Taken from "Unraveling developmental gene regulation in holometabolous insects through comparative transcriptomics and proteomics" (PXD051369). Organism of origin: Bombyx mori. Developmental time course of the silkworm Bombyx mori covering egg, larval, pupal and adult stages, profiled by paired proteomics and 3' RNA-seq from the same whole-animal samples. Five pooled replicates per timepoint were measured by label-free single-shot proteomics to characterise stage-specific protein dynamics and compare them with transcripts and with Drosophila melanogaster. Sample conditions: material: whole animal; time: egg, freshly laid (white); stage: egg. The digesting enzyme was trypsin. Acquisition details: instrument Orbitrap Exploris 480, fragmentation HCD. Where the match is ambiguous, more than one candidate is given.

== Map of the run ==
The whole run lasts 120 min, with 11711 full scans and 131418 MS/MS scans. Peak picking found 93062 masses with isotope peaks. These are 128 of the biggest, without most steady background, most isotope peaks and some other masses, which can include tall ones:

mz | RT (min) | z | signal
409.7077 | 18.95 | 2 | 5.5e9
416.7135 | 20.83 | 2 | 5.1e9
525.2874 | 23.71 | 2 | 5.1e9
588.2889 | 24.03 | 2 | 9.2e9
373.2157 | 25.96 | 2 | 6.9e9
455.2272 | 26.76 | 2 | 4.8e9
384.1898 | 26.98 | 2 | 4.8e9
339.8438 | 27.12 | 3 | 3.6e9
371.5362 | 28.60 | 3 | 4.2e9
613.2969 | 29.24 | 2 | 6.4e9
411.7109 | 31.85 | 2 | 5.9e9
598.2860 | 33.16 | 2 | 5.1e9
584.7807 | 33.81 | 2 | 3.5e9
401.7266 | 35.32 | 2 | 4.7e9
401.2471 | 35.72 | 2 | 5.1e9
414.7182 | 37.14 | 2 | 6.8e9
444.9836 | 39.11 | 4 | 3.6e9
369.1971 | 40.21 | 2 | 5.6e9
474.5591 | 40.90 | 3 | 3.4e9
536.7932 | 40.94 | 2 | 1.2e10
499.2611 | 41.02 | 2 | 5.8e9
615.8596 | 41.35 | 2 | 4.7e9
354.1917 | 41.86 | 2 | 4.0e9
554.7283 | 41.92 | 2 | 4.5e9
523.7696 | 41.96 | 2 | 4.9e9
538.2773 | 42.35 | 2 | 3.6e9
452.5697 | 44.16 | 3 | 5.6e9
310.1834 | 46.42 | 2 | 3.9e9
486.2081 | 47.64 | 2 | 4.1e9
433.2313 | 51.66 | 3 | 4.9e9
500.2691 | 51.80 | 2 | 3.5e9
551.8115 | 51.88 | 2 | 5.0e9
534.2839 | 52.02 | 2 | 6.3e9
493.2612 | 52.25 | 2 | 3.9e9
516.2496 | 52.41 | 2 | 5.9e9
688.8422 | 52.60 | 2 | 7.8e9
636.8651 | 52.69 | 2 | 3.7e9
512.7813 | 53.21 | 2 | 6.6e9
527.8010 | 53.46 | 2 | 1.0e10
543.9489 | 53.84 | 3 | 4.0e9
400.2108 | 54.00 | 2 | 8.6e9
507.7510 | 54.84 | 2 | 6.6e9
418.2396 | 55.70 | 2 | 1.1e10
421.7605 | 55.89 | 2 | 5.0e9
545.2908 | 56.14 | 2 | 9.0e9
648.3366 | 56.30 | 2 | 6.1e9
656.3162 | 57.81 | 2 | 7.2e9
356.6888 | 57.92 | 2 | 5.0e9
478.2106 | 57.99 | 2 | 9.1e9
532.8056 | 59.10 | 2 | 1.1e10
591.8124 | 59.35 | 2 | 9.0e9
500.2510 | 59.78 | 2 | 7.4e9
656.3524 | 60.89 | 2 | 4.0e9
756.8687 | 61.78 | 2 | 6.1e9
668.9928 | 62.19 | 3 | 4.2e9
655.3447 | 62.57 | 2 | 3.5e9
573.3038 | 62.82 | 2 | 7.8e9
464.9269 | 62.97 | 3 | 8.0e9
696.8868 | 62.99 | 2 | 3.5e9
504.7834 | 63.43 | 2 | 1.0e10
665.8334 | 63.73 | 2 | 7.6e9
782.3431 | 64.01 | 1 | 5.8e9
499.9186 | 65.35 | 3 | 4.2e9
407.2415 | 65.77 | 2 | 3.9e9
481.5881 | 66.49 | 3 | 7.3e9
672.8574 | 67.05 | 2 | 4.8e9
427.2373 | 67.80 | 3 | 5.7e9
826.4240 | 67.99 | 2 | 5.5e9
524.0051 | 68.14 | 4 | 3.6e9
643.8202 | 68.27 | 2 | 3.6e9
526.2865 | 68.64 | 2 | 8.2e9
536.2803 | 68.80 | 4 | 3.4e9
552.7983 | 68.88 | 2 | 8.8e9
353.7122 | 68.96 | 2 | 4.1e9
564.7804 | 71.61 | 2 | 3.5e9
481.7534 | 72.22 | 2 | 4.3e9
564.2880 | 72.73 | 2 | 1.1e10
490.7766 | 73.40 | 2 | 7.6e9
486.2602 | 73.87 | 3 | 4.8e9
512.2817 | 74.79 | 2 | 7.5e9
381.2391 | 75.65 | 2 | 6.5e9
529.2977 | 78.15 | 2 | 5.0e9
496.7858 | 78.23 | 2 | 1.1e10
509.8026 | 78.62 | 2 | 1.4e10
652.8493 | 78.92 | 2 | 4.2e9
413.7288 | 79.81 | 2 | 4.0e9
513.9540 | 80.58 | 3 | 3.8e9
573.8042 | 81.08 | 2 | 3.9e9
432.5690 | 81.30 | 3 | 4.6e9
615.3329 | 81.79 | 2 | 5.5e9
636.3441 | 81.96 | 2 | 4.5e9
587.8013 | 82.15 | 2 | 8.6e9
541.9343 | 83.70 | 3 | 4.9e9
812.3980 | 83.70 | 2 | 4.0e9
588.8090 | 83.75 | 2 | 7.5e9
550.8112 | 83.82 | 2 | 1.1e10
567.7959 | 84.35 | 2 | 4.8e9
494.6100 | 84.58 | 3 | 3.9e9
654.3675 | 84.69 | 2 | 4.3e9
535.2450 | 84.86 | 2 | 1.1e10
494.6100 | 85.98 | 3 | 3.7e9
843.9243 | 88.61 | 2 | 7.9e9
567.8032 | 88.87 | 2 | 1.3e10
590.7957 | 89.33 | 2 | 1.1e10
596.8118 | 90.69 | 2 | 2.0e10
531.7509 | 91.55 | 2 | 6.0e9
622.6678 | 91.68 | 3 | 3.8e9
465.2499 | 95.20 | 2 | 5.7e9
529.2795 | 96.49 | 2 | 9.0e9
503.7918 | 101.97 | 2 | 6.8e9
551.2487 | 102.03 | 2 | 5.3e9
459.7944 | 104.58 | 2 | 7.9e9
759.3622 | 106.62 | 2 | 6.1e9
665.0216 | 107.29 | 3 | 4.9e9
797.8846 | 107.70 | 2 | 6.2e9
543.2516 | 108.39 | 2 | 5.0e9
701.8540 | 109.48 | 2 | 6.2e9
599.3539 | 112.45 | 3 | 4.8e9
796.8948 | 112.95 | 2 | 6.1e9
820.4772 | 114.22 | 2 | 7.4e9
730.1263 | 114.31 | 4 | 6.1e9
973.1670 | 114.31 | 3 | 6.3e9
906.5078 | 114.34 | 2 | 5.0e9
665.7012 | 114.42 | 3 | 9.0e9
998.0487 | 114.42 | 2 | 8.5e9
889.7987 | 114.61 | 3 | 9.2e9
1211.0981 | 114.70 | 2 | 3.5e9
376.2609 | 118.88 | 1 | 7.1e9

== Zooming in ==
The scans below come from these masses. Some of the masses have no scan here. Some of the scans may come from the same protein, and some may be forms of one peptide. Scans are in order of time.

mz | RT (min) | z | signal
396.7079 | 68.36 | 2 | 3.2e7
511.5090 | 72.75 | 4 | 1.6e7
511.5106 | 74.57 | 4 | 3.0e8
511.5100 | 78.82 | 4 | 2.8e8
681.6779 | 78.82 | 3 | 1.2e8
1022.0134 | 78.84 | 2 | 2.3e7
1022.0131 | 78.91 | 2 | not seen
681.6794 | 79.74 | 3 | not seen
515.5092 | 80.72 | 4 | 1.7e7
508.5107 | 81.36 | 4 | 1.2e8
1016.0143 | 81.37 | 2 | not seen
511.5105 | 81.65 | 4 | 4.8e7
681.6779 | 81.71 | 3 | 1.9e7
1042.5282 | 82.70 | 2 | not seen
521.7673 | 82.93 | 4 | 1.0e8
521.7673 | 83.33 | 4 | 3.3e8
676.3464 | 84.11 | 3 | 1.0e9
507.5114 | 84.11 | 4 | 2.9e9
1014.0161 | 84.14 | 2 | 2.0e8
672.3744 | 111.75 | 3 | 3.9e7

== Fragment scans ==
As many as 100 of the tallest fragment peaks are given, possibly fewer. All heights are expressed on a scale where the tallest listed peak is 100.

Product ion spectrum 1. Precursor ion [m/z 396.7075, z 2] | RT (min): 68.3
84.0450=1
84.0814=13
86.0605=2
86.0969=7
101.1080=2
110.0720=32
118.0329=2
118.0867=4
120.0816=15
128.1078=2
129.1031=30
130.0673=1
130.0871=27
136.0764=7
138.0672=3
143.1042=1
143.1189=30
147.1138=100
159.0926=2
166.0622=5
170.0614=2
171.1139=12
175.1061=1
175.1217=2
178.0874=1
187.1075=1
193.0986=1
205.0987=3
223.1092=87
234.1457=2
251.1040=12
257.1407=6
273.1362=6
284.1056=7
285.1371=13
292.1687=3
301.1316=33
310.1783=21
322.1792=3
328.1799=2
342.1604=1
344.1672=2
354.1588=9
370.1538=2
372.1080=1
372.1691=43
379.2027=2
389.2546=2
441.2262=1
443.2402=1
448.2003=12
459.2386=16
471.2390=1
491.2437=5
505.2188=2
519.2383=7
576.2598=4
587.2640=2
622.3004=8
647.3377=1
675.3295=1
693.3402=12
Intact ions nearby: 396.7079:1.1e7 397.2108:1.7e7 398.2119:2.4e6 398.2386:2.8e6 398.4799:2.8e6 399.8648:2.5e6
Annotated peaks:
118.0867,y1
175.1061,y2
322.1792,y3
459.2386,y4
622.3004,y5
693.3402,y6
171.1139,b2
471.2390,b4
675.3295,b6
441.2262,y4-H2O
143.1189,a2
443.2402,a4
647.3377,a6
342.1604,int. HFG
372.1691,int. AYH
448.2003,int. YHF
519.2383,int. AYHF
110.0720,imm. H
120.0816,imm. F
136.0764,imm. Y
Matches:
  VAYHFGV - 0.90
Protein: Vitellogenin (VG, Q27309)

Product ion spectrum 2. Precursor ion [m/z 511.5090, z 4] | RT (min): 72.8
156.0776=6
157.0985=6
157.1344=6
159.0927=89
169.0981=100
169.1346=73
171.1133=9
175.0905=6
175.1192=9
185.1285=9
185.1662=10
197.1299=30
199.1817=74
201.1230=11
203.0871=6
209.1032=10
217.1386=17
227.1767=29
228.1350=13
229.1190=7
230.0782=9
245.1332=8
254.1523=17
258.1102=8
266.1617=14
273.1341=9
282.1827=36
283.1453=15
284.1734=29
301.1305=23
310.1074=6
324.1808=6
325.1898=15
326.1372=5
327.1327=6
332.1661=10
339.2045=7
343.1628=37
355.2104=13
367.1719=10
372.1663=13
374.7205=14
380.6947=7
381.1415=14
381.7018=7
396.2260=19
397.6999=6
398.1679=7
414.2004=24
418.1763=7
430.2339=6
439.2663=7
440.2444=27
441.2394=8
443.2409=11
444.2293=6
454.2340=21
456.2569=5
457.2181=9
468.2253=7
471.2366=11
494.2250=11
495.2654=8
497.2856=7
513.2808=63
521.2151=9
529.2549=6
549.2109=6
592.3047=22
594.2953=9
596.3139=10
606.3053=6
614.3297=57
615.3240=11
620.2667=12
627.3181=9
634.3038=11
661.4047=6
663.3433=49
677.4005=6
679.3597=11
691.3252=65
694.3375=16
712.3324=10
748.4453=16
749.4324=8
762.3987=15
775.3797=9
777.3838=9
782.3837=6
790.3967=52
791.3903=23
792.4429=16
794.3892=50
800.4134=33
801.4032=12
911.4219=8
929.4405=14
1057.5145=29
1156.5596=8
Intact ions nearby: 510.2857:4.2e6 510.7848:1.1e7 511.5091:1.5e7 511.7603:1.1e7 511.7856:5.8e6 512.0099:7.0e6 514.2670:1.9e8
Annotated peaks:
284.1734,y2
355.2104,y3
456.2569,y4
513.2808,y5
614.3297,y6
800.4134,y7
929.4405,y8
1057.5145,y10
529.2549,y10^2
627.3181,y12^2
171.1133,b2
634.3038,b5
691.3252,b6
790.3967,b7
444.2293,b8^2
794.3892,b15^2
266.1617,y2-H2O
495.2654,y5-H2O
596.3139,y6-H2O
606.3053,a5
762.3987,a7
228.1350,int. VGA
254.1523,int. GVP
258.1102,int. GAE
325.1898,int. PVGA
367.1719,int. GTAH
454.2340,int. PVGAE
521.2151,int. YH(+15.99)FG
159.0927,imm. W
Matches:
  VAYH(+15.99)FGVPVGAEWTGTAHK - 0.65
Protein: Vitellogenin (VG, Q27309), if the peptide is right

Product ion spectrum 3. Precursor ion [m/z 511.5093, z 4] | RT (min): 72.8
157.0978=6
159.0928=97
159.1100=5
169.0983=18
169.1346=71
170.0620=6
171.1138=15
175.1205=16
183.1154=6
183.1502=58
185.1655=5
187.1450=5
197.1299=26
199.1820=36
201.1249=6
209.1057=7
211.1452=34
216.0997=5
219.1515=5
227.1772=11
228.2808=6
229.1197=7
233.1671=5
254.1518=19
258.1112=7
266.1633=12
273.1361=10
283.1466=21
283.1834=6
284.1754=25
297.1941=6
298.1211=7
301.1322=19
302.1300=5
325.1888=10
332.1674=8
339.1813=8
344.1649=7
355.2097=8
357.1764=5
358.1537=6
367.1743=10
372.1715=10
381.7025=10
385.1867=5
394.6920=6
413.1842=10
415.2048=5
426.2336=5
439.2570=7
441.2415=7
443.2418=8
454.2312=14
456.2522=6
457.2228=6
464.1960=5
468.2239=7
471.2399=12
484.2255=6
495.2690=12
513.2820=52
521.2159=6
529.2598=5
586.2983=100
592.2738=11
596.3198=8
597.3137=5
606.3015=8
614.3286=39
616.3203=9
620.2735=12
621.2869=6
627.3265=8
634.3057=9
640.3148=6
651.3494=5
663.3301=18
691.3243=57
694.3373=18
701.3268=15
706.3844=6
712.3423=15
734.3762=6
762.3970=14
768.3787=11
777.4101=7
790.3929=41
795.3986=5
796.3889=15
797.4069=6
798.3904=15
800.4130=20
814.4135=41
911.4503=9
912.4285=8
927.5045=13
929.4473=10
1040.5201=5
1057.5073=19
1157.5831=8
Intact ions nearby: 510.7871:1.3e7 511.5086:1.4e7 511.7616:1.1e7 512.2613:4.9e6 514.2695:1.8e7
Annotated peaks:
284.1754,y2
355.2097,y3
456.2522,y4
513.2820,y5
614.3286,y6
800.4130,y7
929.4473,y8
1057.5073,y10
529.2598,y10^2
627.3265,y12^2
171.1138,b2
634.3057,b5
691.3243,b6
790.3929,b7
266.1633,y2-H2O
495.2690,y5-H2O
596.3198,y6-H2O
597.3137,y6-NH3
911.4503,y8-H2O
912.4285,y8-NH3
663.3301,a6
762.3970,a7
254.1518,int. GVP
258.1112,int. GAE
325.1888,int. PVGA
357.1764,int. VGAE
358.1537,int. H(+15.99)FG
367.1743,int. GTAH
454.2312,int. PVGAE
457.2228,int. H(+15.99)FGV
464.1960,int. YH(+15.99)F
521.2159,int. YH(+15.99)FG
640.3148,int. PVGAEW
159.0928,imm. W
Matches:
  VAYH(+15.99)FGVPVGAEWTGTAHK - 0.55
Protein: Vitellogenin (VG, Q27309), if the peptide is right

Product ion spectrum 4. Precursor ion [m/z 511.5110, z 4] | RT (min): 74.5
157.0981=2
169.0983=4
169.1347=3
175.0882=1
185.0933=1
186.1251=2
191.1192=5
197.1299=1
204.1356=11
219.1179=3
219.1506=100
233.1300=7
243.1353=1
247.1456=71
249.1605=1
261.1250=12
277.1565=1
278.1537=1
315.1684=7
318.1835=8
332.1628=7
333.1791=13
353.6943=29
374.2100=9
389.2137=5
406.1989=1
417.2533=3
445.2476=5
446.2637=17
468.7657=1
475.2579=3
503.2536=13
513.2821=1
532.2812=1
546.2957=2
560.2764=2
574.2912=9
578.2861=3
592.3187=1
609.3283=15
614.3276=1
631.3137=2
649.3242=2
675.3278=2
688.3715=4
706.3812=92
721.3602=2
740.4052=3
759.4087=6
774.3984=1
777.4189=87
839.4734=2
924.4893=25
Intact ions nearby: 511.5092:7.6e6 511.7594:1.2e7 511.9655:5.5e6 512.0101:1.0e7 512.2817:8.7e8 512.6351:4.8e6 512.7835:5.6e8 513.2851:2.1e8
Annotated peaks:
513.2821,y5
614.3276,y6
675.3278,b6
774.3984,b7
578.2861,y11-NH3^2
Matches:
  VAYHFGVPVGAEW(+15.99)TGTAHK - 0.30
  VAYHFGVP(+15.99)VGAEWTGTAHK - 0.10
Protein: Vitellogenin (VG, Q27309), if the peptide is right

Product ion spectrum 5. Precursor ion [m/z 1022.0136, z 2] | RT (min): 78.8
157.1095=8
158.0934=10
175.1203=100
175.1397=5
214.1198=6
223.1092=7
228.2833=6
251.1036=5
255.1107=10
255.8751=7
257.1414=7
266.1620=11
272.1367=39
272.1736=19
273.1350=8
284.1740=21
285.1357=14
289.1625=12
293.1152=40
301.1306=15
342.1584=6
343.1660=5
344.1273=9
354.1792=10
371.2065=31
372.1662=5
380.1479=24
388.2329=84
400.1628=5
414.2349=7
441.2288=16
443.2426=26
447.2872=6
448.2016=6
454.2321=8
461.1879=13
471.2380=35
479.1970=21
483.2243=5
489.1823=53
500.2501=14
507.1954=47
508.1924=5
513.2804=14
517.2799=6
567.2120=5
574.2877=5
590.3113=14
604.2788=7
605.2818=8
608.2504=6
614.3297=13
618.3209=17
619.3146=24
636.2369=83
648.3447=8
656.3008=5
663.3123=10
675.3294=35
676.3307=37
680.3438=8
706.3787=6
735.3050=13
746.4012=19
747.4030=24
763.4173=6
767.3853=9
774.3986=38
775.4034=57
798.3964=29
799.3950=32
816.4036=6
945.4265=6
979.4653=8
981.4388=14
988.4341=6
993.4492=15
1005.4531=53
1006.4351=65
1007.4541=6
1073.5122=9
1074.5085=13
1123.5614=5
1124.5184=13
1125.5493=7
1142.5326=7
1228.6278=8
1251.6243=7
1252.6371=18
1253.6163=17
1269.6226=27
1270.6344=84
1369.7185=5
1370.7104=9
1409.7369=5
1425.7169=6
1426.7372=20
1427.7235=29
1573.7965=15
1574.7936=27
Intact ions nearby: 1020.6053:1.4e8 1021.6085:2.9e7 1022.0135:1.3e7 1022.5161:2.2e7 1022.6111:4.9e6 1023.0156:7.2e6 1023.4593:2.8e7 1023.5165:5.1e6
Relative to scan 1, this peptide measures about 1250.61 Da heavier. Recurring here: that scan's b4 and b6. Shifted by that mass: scan 1's y2 to 1425.7169 (y14 here).
Annotated peaks:
284.1740,y2
513.2804,y5
614.3297,y6
816.4036,y7
1073.5122,y10
1269.6226,y12
1425.7169,y14
471.2380,b4
675.3294,b6
774.3986,b7
266.1620,y2-H2O
798.3964,y7-H2O
1251.6243,y12-H2O
443.2426,a4
746.4012,a7
Matches:
  VAYHFGVPVGAEW(+15.99)TGTAHK - 0.90
Protein: Vitellogenin (VG, Q27309)

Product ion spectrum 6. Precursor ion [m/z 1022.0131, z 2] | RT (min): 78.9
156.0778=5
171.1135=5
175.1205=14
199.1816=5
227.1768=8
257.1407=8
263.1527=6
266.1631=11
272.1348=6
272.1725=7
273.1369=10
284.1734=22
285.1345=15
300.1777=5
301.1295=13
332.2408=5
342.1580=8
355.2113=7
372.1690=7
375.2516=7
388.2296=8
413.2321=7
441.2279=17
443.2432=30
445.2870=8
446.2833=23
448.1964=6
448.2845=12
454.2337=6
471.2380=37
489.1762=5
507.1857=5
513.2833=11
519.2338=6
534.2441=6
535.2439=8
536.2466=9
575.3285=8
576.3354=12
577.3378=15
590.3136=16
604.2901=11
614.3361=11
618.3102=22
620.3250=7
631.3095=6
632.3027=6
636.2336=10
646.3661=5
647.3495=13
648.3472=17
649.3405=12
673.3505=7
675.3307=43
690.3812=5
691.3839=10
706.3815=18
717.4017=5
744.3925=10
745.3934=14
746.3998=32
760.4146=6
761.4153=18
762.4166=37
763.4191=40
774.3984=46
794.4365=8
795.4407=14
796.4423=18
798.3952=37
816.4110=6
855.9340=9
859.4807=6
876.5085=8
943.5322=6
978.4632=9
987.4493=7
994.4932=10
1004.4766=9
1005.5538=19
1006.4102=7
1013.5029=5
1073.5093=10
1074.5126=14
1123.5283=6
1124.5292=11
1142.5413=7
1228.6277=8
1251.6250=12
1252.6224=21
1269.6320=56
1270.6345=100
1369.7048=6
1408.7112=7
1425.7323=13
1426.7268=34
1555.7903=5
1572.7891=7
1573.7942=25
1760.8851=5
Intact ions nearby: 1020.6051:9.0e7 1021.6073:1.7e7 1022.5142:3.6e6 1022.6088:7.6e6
Same precursor as scan 5 and at about the same time. The peaks in common include scan 5's b7, y2, y5, y6, y7, y10, y12 and y14.
Annotated peaks:
284.1734,y2
355.2113,y3
513.2833,y5
614.3361,y6
816.4110,y7
1073.5093,y10
1269.6320,y12
1425.7323,y14
1572.7891,y15
171.1135,b2
471.2380,b4
618.3102,b5
675.3307,b6
774.3984,b7
266.1631,y2-H2O
798.3952,y7-H2O
1251.6250,y12-H2O
1408.7112,y14-NH3
443.2432,a4
590.3136,a5
746.3998,a7
1013.5029,p-NH3^2
342.1580,int. HFG
372.1690,int. AYH
441.2279,int. HFGV
454.2337,int. PVGAE
Matches:
  VAYHFGVPVGAEW(+15.99)TGTAHK - 0.90
Protein: Vitellogenin (VG, Q27309)

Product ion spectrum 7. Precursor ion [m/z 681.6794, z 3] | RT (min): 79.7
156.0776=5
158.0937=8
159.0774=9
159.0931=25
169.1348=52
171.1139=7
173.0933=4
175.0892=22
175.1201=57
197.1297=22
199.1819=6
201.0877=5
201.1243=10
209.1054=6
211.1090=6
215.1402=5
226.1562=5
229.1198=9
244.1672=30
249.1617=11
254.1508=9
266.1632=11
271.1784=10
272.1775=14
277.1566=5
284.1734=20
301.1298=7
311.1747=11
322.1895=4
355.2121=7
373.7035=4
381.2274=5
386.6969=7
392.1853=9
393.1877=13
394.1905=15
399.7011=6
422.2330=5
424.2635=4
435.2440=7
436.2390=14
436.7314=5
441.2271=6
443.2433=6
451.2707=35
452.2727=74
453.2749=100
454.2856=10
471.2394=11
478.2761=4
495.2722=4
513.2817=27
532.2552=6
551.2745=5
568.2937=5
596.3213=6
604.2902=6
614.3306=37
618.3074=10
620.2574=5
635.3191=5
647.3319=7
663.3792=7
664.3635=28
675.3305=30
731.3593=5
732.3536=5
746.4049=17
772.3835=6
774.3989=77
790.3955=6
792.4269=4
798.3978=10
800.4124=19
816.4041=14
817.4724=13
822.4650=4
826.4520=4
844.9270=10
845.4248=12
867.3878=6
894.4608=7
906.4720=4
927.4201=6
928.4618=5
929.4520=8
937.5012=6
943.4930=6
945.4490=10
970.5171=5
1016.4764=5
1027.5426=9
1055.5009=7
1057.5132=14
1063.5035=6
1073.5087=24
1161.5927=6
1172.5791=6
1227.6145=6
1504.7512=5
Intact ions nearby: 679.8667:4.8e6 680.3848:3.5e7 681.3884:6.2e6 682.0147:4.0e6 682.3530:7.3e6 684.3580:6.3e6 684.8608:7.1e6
The same neutral mass as scan 5, at another charge. The peaks in common include that scan's b4, b6, b7, y2, y5, y6, y7 and y10.
Annotated peaks:
284.1734,y2
355.2121,y3
513.2817,y5
614.3306,y6
816.4041,y7
945.4490,y8
1073.5087,y10
1172.5791,y11
635.3191,y12^2
171.1139,b2
471.2394,b4
618.3074,b5
675.3305,b6
774.3989,b7
970.5171,b9
1027.5426,b10
1227.6145,b12
266.1632,y2-H2O
495.2722,y5-H2O
596.3213,y6-H2O
798.3978,y7-H2O
399.7011,y7-H2O^2
1055.5009,y10-H2O
443.2433,a4
647.3319,a6
746.4049,a7
254.1508,int. GVP
441.2271,int. HFGV
159.0931,imm. W
Matches:
  VAYHFGVPVGAEW(+15.99)TGTAHK - 0.90
Protein: Vitellogenin (VG, Q27309)

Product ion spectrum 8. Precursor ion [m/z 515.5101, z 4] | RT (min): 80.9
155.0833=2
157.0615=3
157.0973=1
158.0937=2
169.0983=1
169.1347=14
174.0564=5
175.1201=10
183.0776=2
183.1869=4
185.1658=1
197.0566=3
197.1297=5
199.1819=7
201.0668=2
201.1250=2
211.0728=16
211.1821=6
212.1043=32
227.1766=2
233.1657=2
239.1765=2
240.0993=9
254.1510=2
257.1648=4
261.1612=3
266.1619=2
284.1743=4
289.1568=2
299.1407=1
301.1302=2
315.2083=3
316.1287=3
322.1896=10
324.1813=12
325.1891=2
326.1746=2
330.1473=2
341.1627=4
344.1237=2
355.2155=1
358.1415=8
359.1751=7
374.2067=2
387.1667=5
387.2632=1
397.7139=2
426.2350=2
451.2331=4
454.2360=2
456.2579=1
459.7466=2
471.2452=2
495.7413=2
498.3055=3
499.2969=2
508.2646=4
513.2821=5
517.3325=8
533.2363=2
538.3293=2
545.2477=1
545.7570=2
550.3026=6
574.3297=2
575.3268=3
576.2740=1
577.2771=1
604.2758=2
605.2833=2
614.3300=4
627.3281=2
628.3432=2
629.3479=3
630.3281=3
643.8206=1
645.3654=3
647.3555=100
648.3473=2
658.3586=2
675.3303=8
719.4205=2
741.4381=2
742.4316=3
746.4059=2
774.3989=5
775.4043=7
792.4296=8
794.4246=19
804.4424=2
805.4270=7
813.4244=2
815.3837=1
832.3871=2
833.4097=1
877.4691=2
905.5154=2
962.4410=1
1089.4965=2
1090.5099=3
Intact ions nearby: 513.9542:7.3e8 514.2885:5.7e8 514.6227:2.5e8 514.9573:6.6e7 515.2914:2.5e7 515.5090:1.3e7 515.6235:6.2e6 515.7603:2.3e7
Annotated peaks:
284.1743,y2
355.2155,y3
456.2579,y4
513.2821,y5
614.3300,y6
832.3871,y7
1089.4965,y10
545.2477,y10^2
471.2452,b4
675.3303,b6
774.3989,b7
266.1619,y2-H2O
815.3837,y7-NH3
746.4059,a7
Matches:
  VAYHFGVPVGAEW(+31.99)TGTAHK - 0.40
Protein: Vitellogenin (VG, Q27309), if the peptide is right

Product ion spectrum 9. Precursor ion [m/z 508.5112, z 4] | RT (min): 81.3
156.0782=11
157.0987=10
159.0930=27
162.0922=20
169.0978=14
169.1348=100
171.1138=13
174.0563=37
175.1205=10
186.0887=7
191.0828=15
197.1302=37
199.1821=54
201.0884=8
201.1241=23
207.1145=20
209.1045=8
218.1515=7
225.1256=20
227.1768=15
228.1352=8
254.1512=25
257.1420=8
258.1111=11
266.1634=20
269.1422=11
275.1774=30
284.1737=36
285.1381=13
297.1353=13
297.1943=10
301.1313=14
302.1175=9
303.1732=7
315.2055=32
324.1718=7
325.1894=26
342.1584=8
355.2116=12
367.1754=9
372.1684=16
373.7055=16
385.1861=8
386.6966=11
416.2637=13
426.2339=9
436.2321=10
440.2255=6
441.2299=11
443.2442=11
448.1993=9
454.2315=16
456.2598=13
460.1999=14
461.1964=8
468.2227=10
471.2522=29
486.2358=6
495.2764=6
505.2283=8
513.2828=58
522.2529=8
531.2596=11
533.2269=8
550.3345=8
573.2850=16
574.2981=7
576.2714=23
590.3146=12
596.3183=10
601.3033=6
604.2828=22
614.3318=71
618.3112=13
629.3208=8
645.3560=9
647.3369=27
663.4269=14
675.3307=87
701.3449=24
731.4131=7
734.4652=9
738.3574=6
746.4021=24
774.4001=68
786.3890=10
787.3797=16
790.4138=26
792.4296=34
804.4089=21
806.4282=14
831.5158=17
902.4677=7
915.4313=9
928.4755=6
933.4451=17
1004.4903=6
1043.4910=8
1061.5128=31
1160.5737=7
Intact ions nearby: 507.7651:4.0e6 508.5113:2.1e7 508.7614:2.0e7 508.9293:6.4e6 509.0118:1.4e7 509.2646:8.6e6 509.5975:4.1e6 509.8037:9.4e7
Against scan 6, this peptide measures about 12.00 Da lighter. Recurring here: that scan's b2, b5, b6, b7, y2, y3, y5 and y6. Moved by the same mass: scan 6's y7 to 804.4089, y10 to 1061.5128.
Annotated peaks:
284.1737,y2
355.2116,y3
456.2598,y4
513.2828,y5
257.1420,y5^2
614.3318,y6
804.4089,y7
933.4451,y8
1004.4903,y9
1061.5128,y10
531.2596,y10^2
1160.5737,y11
629.3208,y12^2
171.1138,b2
618.3112,b5
675.3307,b6
774.4001,b7
436.2321,b8^2
266.1634,y2-H2O
495.2764,y5-H2O
596.3183,y6-H2O
786.3890,y7-H2O
787.3797,y7-NH3
915.4313,y8-H2O
1043.4910,y10-H2O
522.2529,y10-H2O^2
590.3146,a5
647.3369,a6
746.4021,a7
228.1352,int. VGA
254.1512,int. GVP
258.1111,int. GAE
325.1894,int. PVGA
342.1584,int. HFG
367.1754,int. GTAH
372.1684,int. AYH
441.2299,int. HFGV
448.1993,int. YHF
454.2315,int. PVGAE
159.0930,imm. W
Matches:
  VAYHFGVPVGAEW(+3.99)TGTAHK - 0.90
Protein: Vitellogenin (VG, Q27309)

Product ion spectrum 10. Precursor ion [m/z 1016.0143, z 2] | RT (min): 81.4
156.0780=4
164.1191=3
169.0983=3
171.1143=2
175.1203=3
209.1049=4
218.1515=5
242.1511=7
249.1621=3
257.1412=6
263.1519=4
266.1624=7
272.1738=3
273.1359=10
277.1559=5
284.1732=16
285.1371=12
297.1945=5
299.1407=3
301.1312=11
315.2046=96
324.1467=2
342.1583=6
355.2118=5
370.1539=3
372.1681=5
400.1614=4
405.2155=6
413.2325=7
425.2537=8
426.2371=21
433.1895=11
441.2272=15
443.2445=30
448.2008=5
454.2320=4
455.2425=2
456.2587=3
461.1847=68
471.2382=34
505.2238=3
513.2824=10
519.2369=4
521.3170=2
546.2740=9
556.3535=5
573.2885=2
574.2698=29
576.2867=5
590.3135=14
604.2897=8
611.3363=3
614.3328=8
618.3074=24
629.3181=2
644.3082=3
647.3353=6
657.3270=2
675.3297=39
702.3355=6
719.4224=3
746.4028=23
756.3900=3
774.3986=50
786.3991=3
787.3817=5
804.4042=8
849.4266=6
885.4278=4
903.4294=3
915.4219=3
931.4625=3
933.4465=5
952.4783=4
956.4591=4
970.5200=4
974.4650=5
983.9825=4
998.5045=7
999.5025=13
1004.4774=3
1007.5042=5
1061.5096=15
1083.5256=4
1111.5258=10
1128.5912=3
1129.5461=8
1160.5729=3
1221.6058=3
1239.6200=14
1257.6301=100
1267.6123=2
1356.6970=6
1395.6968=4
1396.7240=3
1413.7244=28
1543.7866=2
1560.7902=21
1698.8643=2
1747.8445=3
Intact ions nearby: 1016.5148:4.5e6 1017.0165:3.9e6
Same neutral mass as scan 9, at another charge and at about the same time. The peaks in common include scan 9's y5, y6, y7, y8, y9, y10, y11 and y12^2.
Annotated peaks:
284.1732,y2
355.2118,y3
456.2587,y4
513.2824,y5
614.3328,y6
804.4042,y7
933.4465,y8
1004.4774,y9
1061.5096,y10
1160.5729,y11
1257.6301,y12
629.3181,y12^2
1356.6970,y13
1413.7244,y14
1560.7902,y15
849.4266,y16^2
171.1143,b2
471.2382,b4
618.3074,b5
675.3297,b6
774.3986,b7
970.5200,b9
1747.8445,b17
266.1624,y2-H2O
786.3991,y7-H2O
787.3817,y7-NH3
1239.6200,y12-H2O
1395.6968,y14-H2O
756.3900,b7-H2O
443.2445,a4
590.3135,a5
647.3353,a6
746.4028,a7
1007.5042,p-NH3^2
209.1049,int. AH
257.1412,int. HF-CO
273.1359,int. YH-CO
285.1371,int. HF
301.1312,int. YH
342.1583,int. HFG
372.1681,int. AYH
441.2272,int. HFGV
448.2008,int. YHF
454.2320,int. PVGAE
505.2238,int. YHFG
519.2369,int. AYHF
644.3082,int. PVGAEW(+3.99)
Matches:
  VAYHFGVPVGAEW(+3.99)TGTAHK - 0.90
Protein: Vitellogenin (VG, Q27309)

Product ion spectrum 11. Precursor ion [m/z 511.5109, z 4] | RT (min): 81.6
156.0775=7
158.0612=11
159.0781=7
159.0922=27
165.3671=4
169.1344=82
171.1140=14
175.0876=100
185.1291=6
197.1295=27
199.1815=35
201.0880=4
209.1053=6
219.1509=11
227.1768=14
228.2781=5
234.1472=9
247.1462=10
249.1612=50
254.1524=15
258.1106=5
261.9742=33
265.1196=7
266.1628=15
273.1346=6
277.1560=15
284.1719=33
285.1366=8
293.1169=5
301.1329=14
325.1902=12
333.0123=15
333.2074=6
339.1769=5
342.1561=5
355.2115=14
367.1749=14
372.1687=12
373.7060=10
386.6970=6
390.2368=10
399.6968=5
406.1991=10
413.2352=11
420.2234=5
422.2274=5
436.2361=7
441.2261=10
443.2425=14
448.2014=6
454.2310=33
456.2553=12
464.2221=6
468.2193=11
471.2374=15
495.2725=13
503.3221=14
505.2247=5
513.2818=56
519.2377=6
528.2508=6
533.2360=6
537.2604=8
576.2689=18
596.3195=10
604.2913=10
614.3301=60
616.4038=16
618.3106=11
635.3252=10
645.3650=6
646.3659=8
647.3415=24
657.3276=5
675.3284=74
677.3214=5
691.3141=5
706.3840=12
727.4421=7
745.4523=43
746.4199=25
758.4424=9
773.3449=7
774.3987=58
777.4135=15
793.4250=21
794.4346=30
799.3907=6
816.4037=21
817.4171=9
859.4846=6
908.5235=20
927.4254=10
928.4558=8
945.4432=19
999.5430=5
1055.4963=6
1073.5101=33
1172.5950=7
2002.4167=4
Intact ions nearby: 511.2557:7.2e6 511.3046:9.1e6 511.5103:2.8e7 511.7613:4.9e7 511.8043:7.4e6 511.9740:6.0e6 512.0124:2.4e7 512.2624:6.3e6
The same neutral mass as scan 5, at another charge, but 3 min later. Recurring here: that scan's b4, b6, b7, y2, y5, y6, y7 and y10.
Annotated peaks:
284.1719,y2
355.2115,y3
456.2553,y4
513.2818,y5
614.3301,y6
816.4037,y7
945.4432,y8
1073.5101,y10
537.2604,y10^2
1172.5950,y11
635.3252,y12^2
171.1140,b2
471.2374,b4
618.3106,b5
675.3284,b6
774.3987,b7
436.2361,b8^2
266.1628,y2-H2O
495.2725,y5-H2O
596.3195,y6-H2O
799.3907,y7-NH3
399.6968,y7-H2O^2
927.4254,y8-H2O
464.2221,y8-H2O^2
1055.4963,y10-H2O
528.2508,y10-H2O^2
928.4558,y17-NH3^2
657.3276,b6-H2O
443.2425,a4
254.1524,int. GVP
258.1106,int. GAE
325.1902,int. PVGA
342.1561,int. HFG
367.1749,int. GTAH
372.1687,int. AYH
441.2261,int. HFGV
448.2014,int. YHF
454.2310,int. PVGAE
505.2247,int. YHFG
519.2377,int. AYHF
159.0922,imm. W
Matches:
  VAYHFGVPVGAEW(+15.99)TGTAHK - 0.90
Protein: Vitellogenin (VG, Q27309)

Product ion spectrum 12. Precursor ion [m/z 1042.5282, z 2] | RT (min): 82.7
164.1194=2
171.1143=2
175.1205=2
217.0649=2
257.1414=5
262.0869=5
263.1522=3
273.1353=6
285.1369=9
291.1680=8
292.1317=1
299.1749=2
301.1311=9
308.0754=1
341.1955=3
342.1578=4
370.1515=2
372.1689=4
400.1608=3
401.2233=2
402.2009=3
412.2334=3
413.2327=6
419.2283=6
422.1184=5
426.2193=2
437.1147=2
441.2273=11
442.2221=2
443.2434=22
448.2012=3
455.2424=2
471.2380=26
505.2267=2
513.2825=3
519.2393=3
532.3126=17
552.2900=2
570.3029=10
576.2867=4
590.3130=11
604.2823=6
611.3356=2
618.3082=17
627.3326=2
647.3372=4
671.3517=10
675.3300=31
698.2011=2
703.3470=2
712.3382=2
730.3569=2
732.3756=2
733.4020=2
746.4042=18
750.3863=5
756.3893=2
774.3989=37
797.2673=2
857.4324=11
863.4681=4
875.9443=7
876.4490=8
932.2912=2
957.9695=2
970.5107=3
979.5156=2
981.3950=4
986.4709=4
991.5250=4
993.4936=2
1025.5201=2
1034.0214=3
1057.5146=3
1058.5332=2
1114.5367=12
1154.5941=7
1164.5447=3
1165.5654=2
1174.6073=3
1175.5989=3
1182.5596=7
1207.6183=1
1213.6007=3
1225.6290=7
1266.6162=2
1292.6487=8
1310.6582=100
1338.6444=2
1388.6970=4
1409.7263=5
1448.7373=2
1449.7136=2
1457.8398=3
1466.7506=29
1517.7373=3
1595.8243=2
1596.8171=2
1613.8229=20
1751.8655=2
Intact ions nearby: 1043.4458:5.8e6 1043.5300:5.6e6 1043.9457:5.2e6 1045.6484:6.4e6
Relative to scan 7, the neutral mass is about 41.03 Da heavier. Recurring here: that scan's b2, b4, b5, b6 and b7. Moved by the same mass: that scan's y7 to 857.4324, y8 to 986.4709, y10 to 1114.5367, y11 to 1213.6007.
Annotated peaks:
341.1955,y2
412.2334,y3
513.2825,y4
570.3029,y5
671.3517,y6
857.4324,y7
986.4709,y8
1057.5146,y9
1114.5367,y10
1213.6007,y11
1310.6582,y12
1409.7263,y13
1466.7506,y14
1613.8229,y15
875.9443,y16^2
171.1143,b2
471.2380,b4
618.3082,b5
675.3300,b6
774.3989,b7
552.2900,y5-H2O
1292.6487,y12-H2O
1448.7373,y14-H2O
1449.7136,y14-NH3
756.3893,b7-H2O
443.2434,a4
590.3130,a5
647.3372,a6
746.4042,a7
1034.0214,p-NH3^2
257.1414,int. HF-CO
273.1353,int. YH-CO
285.1369,int. HF
301.1311,int. YH
342.1578,int. HFG
372.1689,int. AYH
401.2233,int. FGVP
441.2273,int. HFGV
448.2012,int. YHF
505.2267,int. YHFG
519.2393,int. AYHF
876.4490,y16^2 iso1
Matches:
  VAYHFGVPVGAEWTGTAH(+57.02)K - 0.70
Protein: Vitellogenin (VG, Q27309), if the peptide is right

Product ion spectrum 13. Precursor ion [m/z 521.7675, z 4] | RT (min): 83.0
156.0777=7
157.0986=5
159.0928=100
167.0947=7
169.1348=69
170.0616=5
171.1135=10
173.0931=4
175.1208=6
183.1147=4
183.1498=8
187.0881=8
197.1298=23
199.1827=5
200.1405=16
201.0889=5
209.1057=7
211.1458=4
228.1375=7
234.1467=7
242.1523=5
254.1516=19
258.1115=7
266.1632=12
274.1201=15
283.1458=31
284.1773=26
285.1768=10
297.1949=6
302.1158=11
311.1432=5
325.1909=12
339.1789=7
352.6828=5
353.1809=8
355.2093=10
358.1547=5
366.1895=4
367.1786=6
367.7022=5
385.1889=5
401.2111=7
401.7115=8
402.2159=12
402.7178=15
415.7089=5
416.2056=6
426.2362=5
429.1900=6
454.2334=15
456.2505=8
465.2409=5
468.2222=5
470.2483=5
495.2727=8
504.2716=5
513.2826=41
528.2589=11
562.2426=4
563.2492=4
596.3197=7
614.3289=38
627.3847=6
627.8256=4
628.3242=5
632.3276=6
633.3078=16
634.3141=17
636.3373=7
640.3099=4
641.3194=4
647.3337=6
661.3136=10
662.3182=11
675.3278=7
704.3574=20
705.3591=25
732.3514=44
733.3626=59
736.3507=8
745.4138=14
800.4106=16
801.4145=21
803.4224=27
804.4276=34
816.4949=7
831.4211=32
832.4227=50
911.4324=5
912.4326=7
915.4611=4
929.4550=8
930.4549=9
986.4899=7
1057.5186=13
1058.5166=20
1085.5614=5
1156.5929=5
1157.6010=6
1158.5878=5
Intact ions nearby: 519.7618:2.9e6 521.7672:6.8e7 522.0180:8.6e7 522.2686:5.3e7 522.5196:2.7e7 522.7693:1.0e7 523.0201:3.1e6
Annotated peaks:
284.1773,y2
355.2093,y3
456.2505,y4
513.2826,y5
614.3289,y6
800.4106,y7
929.4550,y8
1057.5186,y10
353.1809,y10^3
1156.5929,y11
705.3591,y14^2
662.3182,y18^3
171.1135,b2
528.2589,b4
675.3278,b5
732.3514,b6
831.4211,b7
416.2056,b7^2
266.1632,y2-H2O
495.2727,y5-H2O
596.3197,y6-H2O
911.4324,y8-H2O
912.4326,y8-NH3
647.3337,a5
704.3574,a6
803.4224,a7
228.1375,int. VGA
254.1516,int. GVP
258.1115,int. GAE
325.1909,int. PVGA
429.1900,int. AYH(+57.02)
454.2334,int. PVGAE
562.2426,int. YH(+57.02)FG
640.3099,int. PVGAEW
159.0928,imm. W
930.4549,y8 iso1
1157.6010,y11 iso1
Matches:
  VAYH(+57.02)FGVPVGAEWTGTAHK - 0.40
  (+57.02)-VAYHFGVPVGAEWTGTAHK - 0.30
Protein: Vitellogenin (VG, Q27309), if the peptide is right

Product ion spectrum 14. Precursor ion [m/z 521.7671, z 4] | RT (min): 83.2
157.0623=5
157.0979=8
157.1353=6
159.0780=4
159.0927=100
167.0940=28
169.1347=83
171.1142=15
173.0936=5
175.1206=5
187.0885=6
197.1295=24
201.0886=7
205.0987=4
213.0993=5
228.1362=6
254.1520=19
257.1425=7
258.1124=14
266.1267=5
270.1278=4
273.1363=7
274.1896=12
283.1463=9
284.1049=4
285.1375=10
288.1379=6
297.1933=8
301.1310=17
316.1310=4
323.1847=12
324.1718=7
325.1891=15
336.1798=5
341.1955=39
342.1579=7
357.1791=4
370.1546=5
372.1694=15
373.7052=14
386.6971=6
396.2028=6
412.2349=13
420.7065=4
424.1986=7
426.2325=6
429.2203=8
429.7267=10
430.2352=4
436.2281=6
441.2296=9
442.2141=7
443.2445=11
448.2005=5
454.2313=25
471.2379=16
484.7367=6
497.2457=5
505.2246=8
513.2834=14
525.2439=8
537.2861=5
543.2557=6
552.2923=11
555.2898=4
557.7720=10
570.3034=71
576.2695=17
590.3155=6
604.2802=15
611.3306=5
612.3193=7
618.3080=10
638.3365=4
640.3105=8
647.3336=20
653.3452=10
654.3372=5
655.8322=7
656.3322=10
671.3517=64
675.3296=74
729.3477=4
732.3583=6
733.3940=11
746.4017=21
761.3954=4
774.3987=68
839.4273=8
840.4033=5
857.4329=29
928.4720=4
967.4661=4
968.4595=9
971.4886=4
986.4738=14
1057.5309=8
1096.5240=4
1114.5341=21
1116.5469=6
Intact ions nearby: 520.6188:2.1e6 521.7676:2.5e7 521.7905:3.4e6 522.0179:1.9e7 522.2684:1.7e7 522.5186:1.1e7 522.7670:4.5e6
Against scan 7, this peptide measures about 41.02 Da heavier. Shared peaks include scan 7's b2, b4, b5, b6 and b7. Moved by the same mass, divided by the ion's charge: that scan's y7 to 857.4329, y8 to 986.4738, y10 to 1114.5341, y12^2 to 655.8322.
Annotated peaks:
341.1955,y2
412.2349,y3
513.2834,y4
257.1425,y4^2
570.3034,y5
671.3517,y6
336.1798,y6^2
857.4329,y7
429.2203,y7^2
986.4738,y8
1114.5341,y10
557.7720,y10^2
655.8322,y12^2
171.1142,b2
471.2379,b4
618.3080,b5
675.3296,b6
774.3987,b7
436.2281,b8^2
323.1847,y2-H2O
324.1718,y2-NH3
552.2923,y5-H2O
653.3452,y6-H2O
839.4273,y7-H2O
840.4033,y7-NH3
420.7065,y7-NH3^2
968.4595,y8-H2O
484.7367,y8-H2O^2
1096.5240,y10-H2O
443.2445,a4
590.3155,a5
647.3336,a6
746.4017,a7
157.0979,int. GV
159.0780,int. TG
169.1347,int. VP-CO
173.0936,int. TA
197.1295,int. VP
201.0886,int. AE
205.0987,int. FG
228.1362,int. VGA
254.1520,int. GVP
258.1124,int. GAE
266.1267,int. AH(+57.02)
270.1278,int. WT-H2O
273.1363,int. YH-CO
285.1375,int. HF
288.1379,int. WT
301.1310,int. YH
316.1310,int. EW
325.1891,int. PVGA
342.1579,int. HFG
357.1791,int. VGAE
372.1694,int. AYH
424.1986,int. GTAH(+57.02)
441.2296,int. HFGV
448.2005,int. YHF
454.2313,int. PVGAE
505.2246,int. YHFG
640.3105,int. PVGAEW
159.0927,imm. W
656.3322,y12^2 iso1
Matches:
  VAYHFGVPVGAEWTGTAH(+57.02)K - 0.65
  VAYHFGVPVGAEWTGTAHK(+57.02) - 0.10
Protein: Vitellogenin (VG, Q27309), if the peptide is right

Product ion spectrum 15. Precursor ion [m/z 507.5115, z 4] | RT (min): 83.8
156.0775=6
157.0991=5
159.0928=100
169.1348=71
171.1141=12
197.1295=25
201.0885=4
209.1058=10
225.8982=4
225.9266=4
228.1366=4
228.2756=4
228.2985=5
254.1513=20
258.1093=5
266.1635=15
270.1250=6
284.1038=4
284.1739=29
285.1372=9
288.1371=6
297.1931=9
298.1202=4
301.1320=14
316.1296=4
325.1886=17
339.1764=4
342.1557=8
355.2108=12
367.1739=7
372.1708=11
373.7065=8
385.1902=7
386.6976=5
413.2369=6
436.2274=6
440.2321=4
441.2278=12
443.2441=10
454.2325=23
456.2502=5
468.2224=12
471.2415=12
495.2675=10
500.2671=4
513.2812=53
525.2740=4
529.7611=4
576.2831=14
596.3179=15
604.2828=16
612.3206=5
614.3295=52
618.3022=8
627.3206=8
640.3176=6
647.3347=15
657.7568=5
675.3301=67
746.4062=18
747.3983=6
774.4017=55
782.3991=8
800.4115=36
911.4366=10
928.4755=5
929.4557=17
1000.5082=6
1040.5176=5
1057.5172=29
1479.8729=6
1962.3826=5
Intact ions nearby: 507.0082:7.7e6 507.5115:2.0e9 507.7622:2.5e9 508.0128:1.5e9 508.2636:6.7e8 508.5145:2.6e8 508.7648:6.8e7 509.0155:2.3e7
Against scan 10, the neutral mass is about 4.00 Da lighter. Shared peaks include scan 10's b4, b5, b6, b7, y2, y3, y5 and y6. Shifted by that mass, divided by the ion's charge: scan 10's y7 to 800.4115, y8 to 929.4557, y10 to 1057.5172, y12^2 to 627.3206.
Annotated peaks:
284.1739,y2
355.2108,y3
513.2812,y5
614.3295,y6
800.4115,y7
929.4557,y8
1057.5172,y10
627.3206,y12^2
171.1141,b2
471.2415,b4
618.3022,b5
675.3301,b6
774.4017,b7
436.2274,b8^2
266.1635,y2-H2O
495.2675,y5-H2O
596.3179,y6-H2O
782.3991,y7-H2O
911.4366,y8-H2O
443.2441,a4
647.3347,a6
746.4062,a7
157.0991,int. GV
169.1348,int. VP-CO
197.1295,int. VP
201.0885,int. AE
209.1058,int. AH
228.1366,int. VGA
254.1513,int. GVP
258.1093,int. GAE
270.1250,int. WT-H2O
285.1372,int. HF
288.1371,int. WT
298.1202,int. EW-H2O
301.1320,int. YH
316.1296,int. EW
325.1886,int. PVGA
342.1557,int. HFG
367.1739,int. GTAH
372.1708,int. AYH
441.2278,int. HFGV
454.2325,int. PVGAE
640.3176,int. PVGAEW
159.0928,imm. W
Matches:
  VAYHFGVPVGAEWTGTAHK - 0.99
Protein: Vitellogenin (VG, Q27309)

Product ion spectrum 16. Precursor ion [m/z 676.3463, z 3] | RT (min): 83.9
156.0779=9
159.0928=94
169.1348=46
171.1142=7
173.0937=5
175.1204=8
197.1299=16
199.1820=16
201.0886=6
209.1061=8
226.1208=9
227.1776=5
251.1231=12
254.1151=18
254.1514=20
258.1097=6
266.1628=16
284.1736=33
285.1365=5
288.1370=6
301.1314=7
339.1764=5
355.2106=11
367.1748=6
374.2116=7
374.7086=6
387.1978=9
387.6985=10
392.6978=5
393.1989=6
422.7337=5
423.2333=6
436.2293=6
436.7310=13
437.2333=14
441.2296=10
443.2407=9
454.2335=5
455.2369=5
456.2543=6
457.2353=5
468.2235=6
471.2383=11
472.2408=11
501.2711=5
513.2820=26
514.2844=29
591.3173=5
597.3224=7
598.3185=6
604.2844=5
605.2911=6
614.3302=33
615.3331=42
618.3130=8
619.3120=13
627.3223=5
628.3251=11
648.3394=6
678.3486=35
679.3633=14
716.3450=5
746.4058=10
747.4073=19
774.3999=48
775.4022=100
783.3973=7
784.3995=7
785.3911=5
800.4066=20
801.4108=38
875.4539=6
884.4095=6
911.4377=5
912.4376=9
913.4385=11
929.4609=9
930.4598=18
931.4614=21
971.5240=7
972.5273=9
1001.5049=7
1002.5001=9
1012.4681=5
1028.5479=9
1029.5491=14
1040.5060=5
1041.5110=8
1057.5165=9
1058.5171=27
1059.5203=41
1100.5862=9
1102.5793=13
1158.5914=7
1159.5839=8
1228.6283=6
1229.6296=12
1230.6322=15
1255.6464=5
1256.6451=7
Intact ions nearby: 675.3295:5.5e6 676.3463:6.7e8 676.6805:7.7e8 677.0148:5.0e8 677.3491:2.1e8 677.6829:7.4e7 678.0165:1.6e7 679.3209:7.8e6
The same neutral mass as scan 15, at another charge and at about the same time. The peaks in common include scan 15's y2, y3, y5, y6, y7, y8, y10 and y12^2.
Annotated peaks:
284.1736,y2
355.2106,y3
513.2820,y5
614.3302,y6
800.4066,y7
929.4609,y8
1057.5165,y10
627.3223,y12^2
171.1142,b2
471.2383,b4
618.3130,b5
774.3999,b7
387.6985,b7^2
436.2293,b8^2
266.1628,y2-H2O
911.4377,y8-H2O
443.2407,a4
746.4058,a7
254.1514,int. GVP
258.1097,int. GAE
367.1748,int. GTAH
441.2296,int. HFGV
454.2335,int. PVGAE
159.0928,imm. W
Matches:
  VAYHFGVPVGAEWTGTAHK - 0.99
Protein: Vitellogenin (VG, Q27309)

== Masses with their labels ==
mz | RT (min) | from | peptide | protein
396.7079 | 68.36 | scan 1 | VAYHFGV | VG
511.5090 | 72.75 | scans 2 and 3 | VAYH(+15.99)FGVPVGAEWTGTAHK (uncertain) | VG, if the peptide is right
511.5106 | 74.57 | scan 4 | VAYHFGVPVGAEW(+15.99)TGTAHK (only a guess) | VG, if the peptide is right
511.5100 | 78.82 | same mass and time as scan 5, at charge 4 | VAYHFGVPVGAEW(+15.99)TGTAHK | VG
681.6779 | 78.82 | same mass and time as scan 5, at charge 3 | VAYHFGVPVGAEW(+15.99)TGTAHK | VG
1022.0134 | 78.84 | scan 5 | VAYHFGVPVGAEW(+15.99)TGTAHK | VG
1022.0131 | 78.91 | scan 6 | VAYHFGVPVGAEW(+15.99)TGTAHK | VG
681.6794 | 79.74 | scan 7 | VAYHFGVPVGAEW(+15.99)TGTAHK | VG
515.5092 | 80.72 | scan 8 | VAYHFGVPVGAEW(+31.99)TGTAHK (only a guess) | VG, if the peptide is right
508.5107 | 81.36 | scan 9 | VAYHFGVPVGAEW(+3.99)TGTAHK | VG
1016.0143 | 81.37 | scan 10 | VAYHFGVPVGAEW(+3.99)TGTAHK | VG
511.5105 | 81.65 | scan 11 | VAYHFGVPVGAEW(+15.99)TGTAHK | VG
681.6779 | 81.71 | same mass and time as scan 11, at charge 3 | VAYHFGVPVGAEW(+15.99)TGTAHK | VG
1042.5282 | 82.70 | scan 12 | VAYHFGVPVGAEWTGTAH(+57.02)K (uncertain) | VG, if the peptide is right
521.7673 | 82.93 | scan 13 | VAYH(+57.02)FGVPVGAEWTGTAHK (only a guess) | VG, if the peptide is right
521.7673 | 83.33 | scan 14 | VAYHFGVPVGAEWTGTAH(+57.02)K (uncertain) | VG, if the peptide is right
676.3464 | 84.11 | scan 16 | VAYHFGVPVGAEWTGTAHK | VG
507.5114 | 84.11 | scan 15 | VAYHFGVPVGAEWTGTAHK | VG
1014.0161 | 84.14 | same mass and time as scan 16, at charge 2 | VAYHFGVPVGAEWTGTAHK | VG
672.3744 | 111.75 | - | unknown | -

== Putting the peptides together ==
- Scans 1, 5, 6, 7, 9, 10, 11, 15 and 16: 2 peptides of Vitellogenin (VG, Q27309). These scans cover residues 226-244 of its 1782 residues. Scans 2, 3, 4, 8, 12, 13 and 14 may belong here too.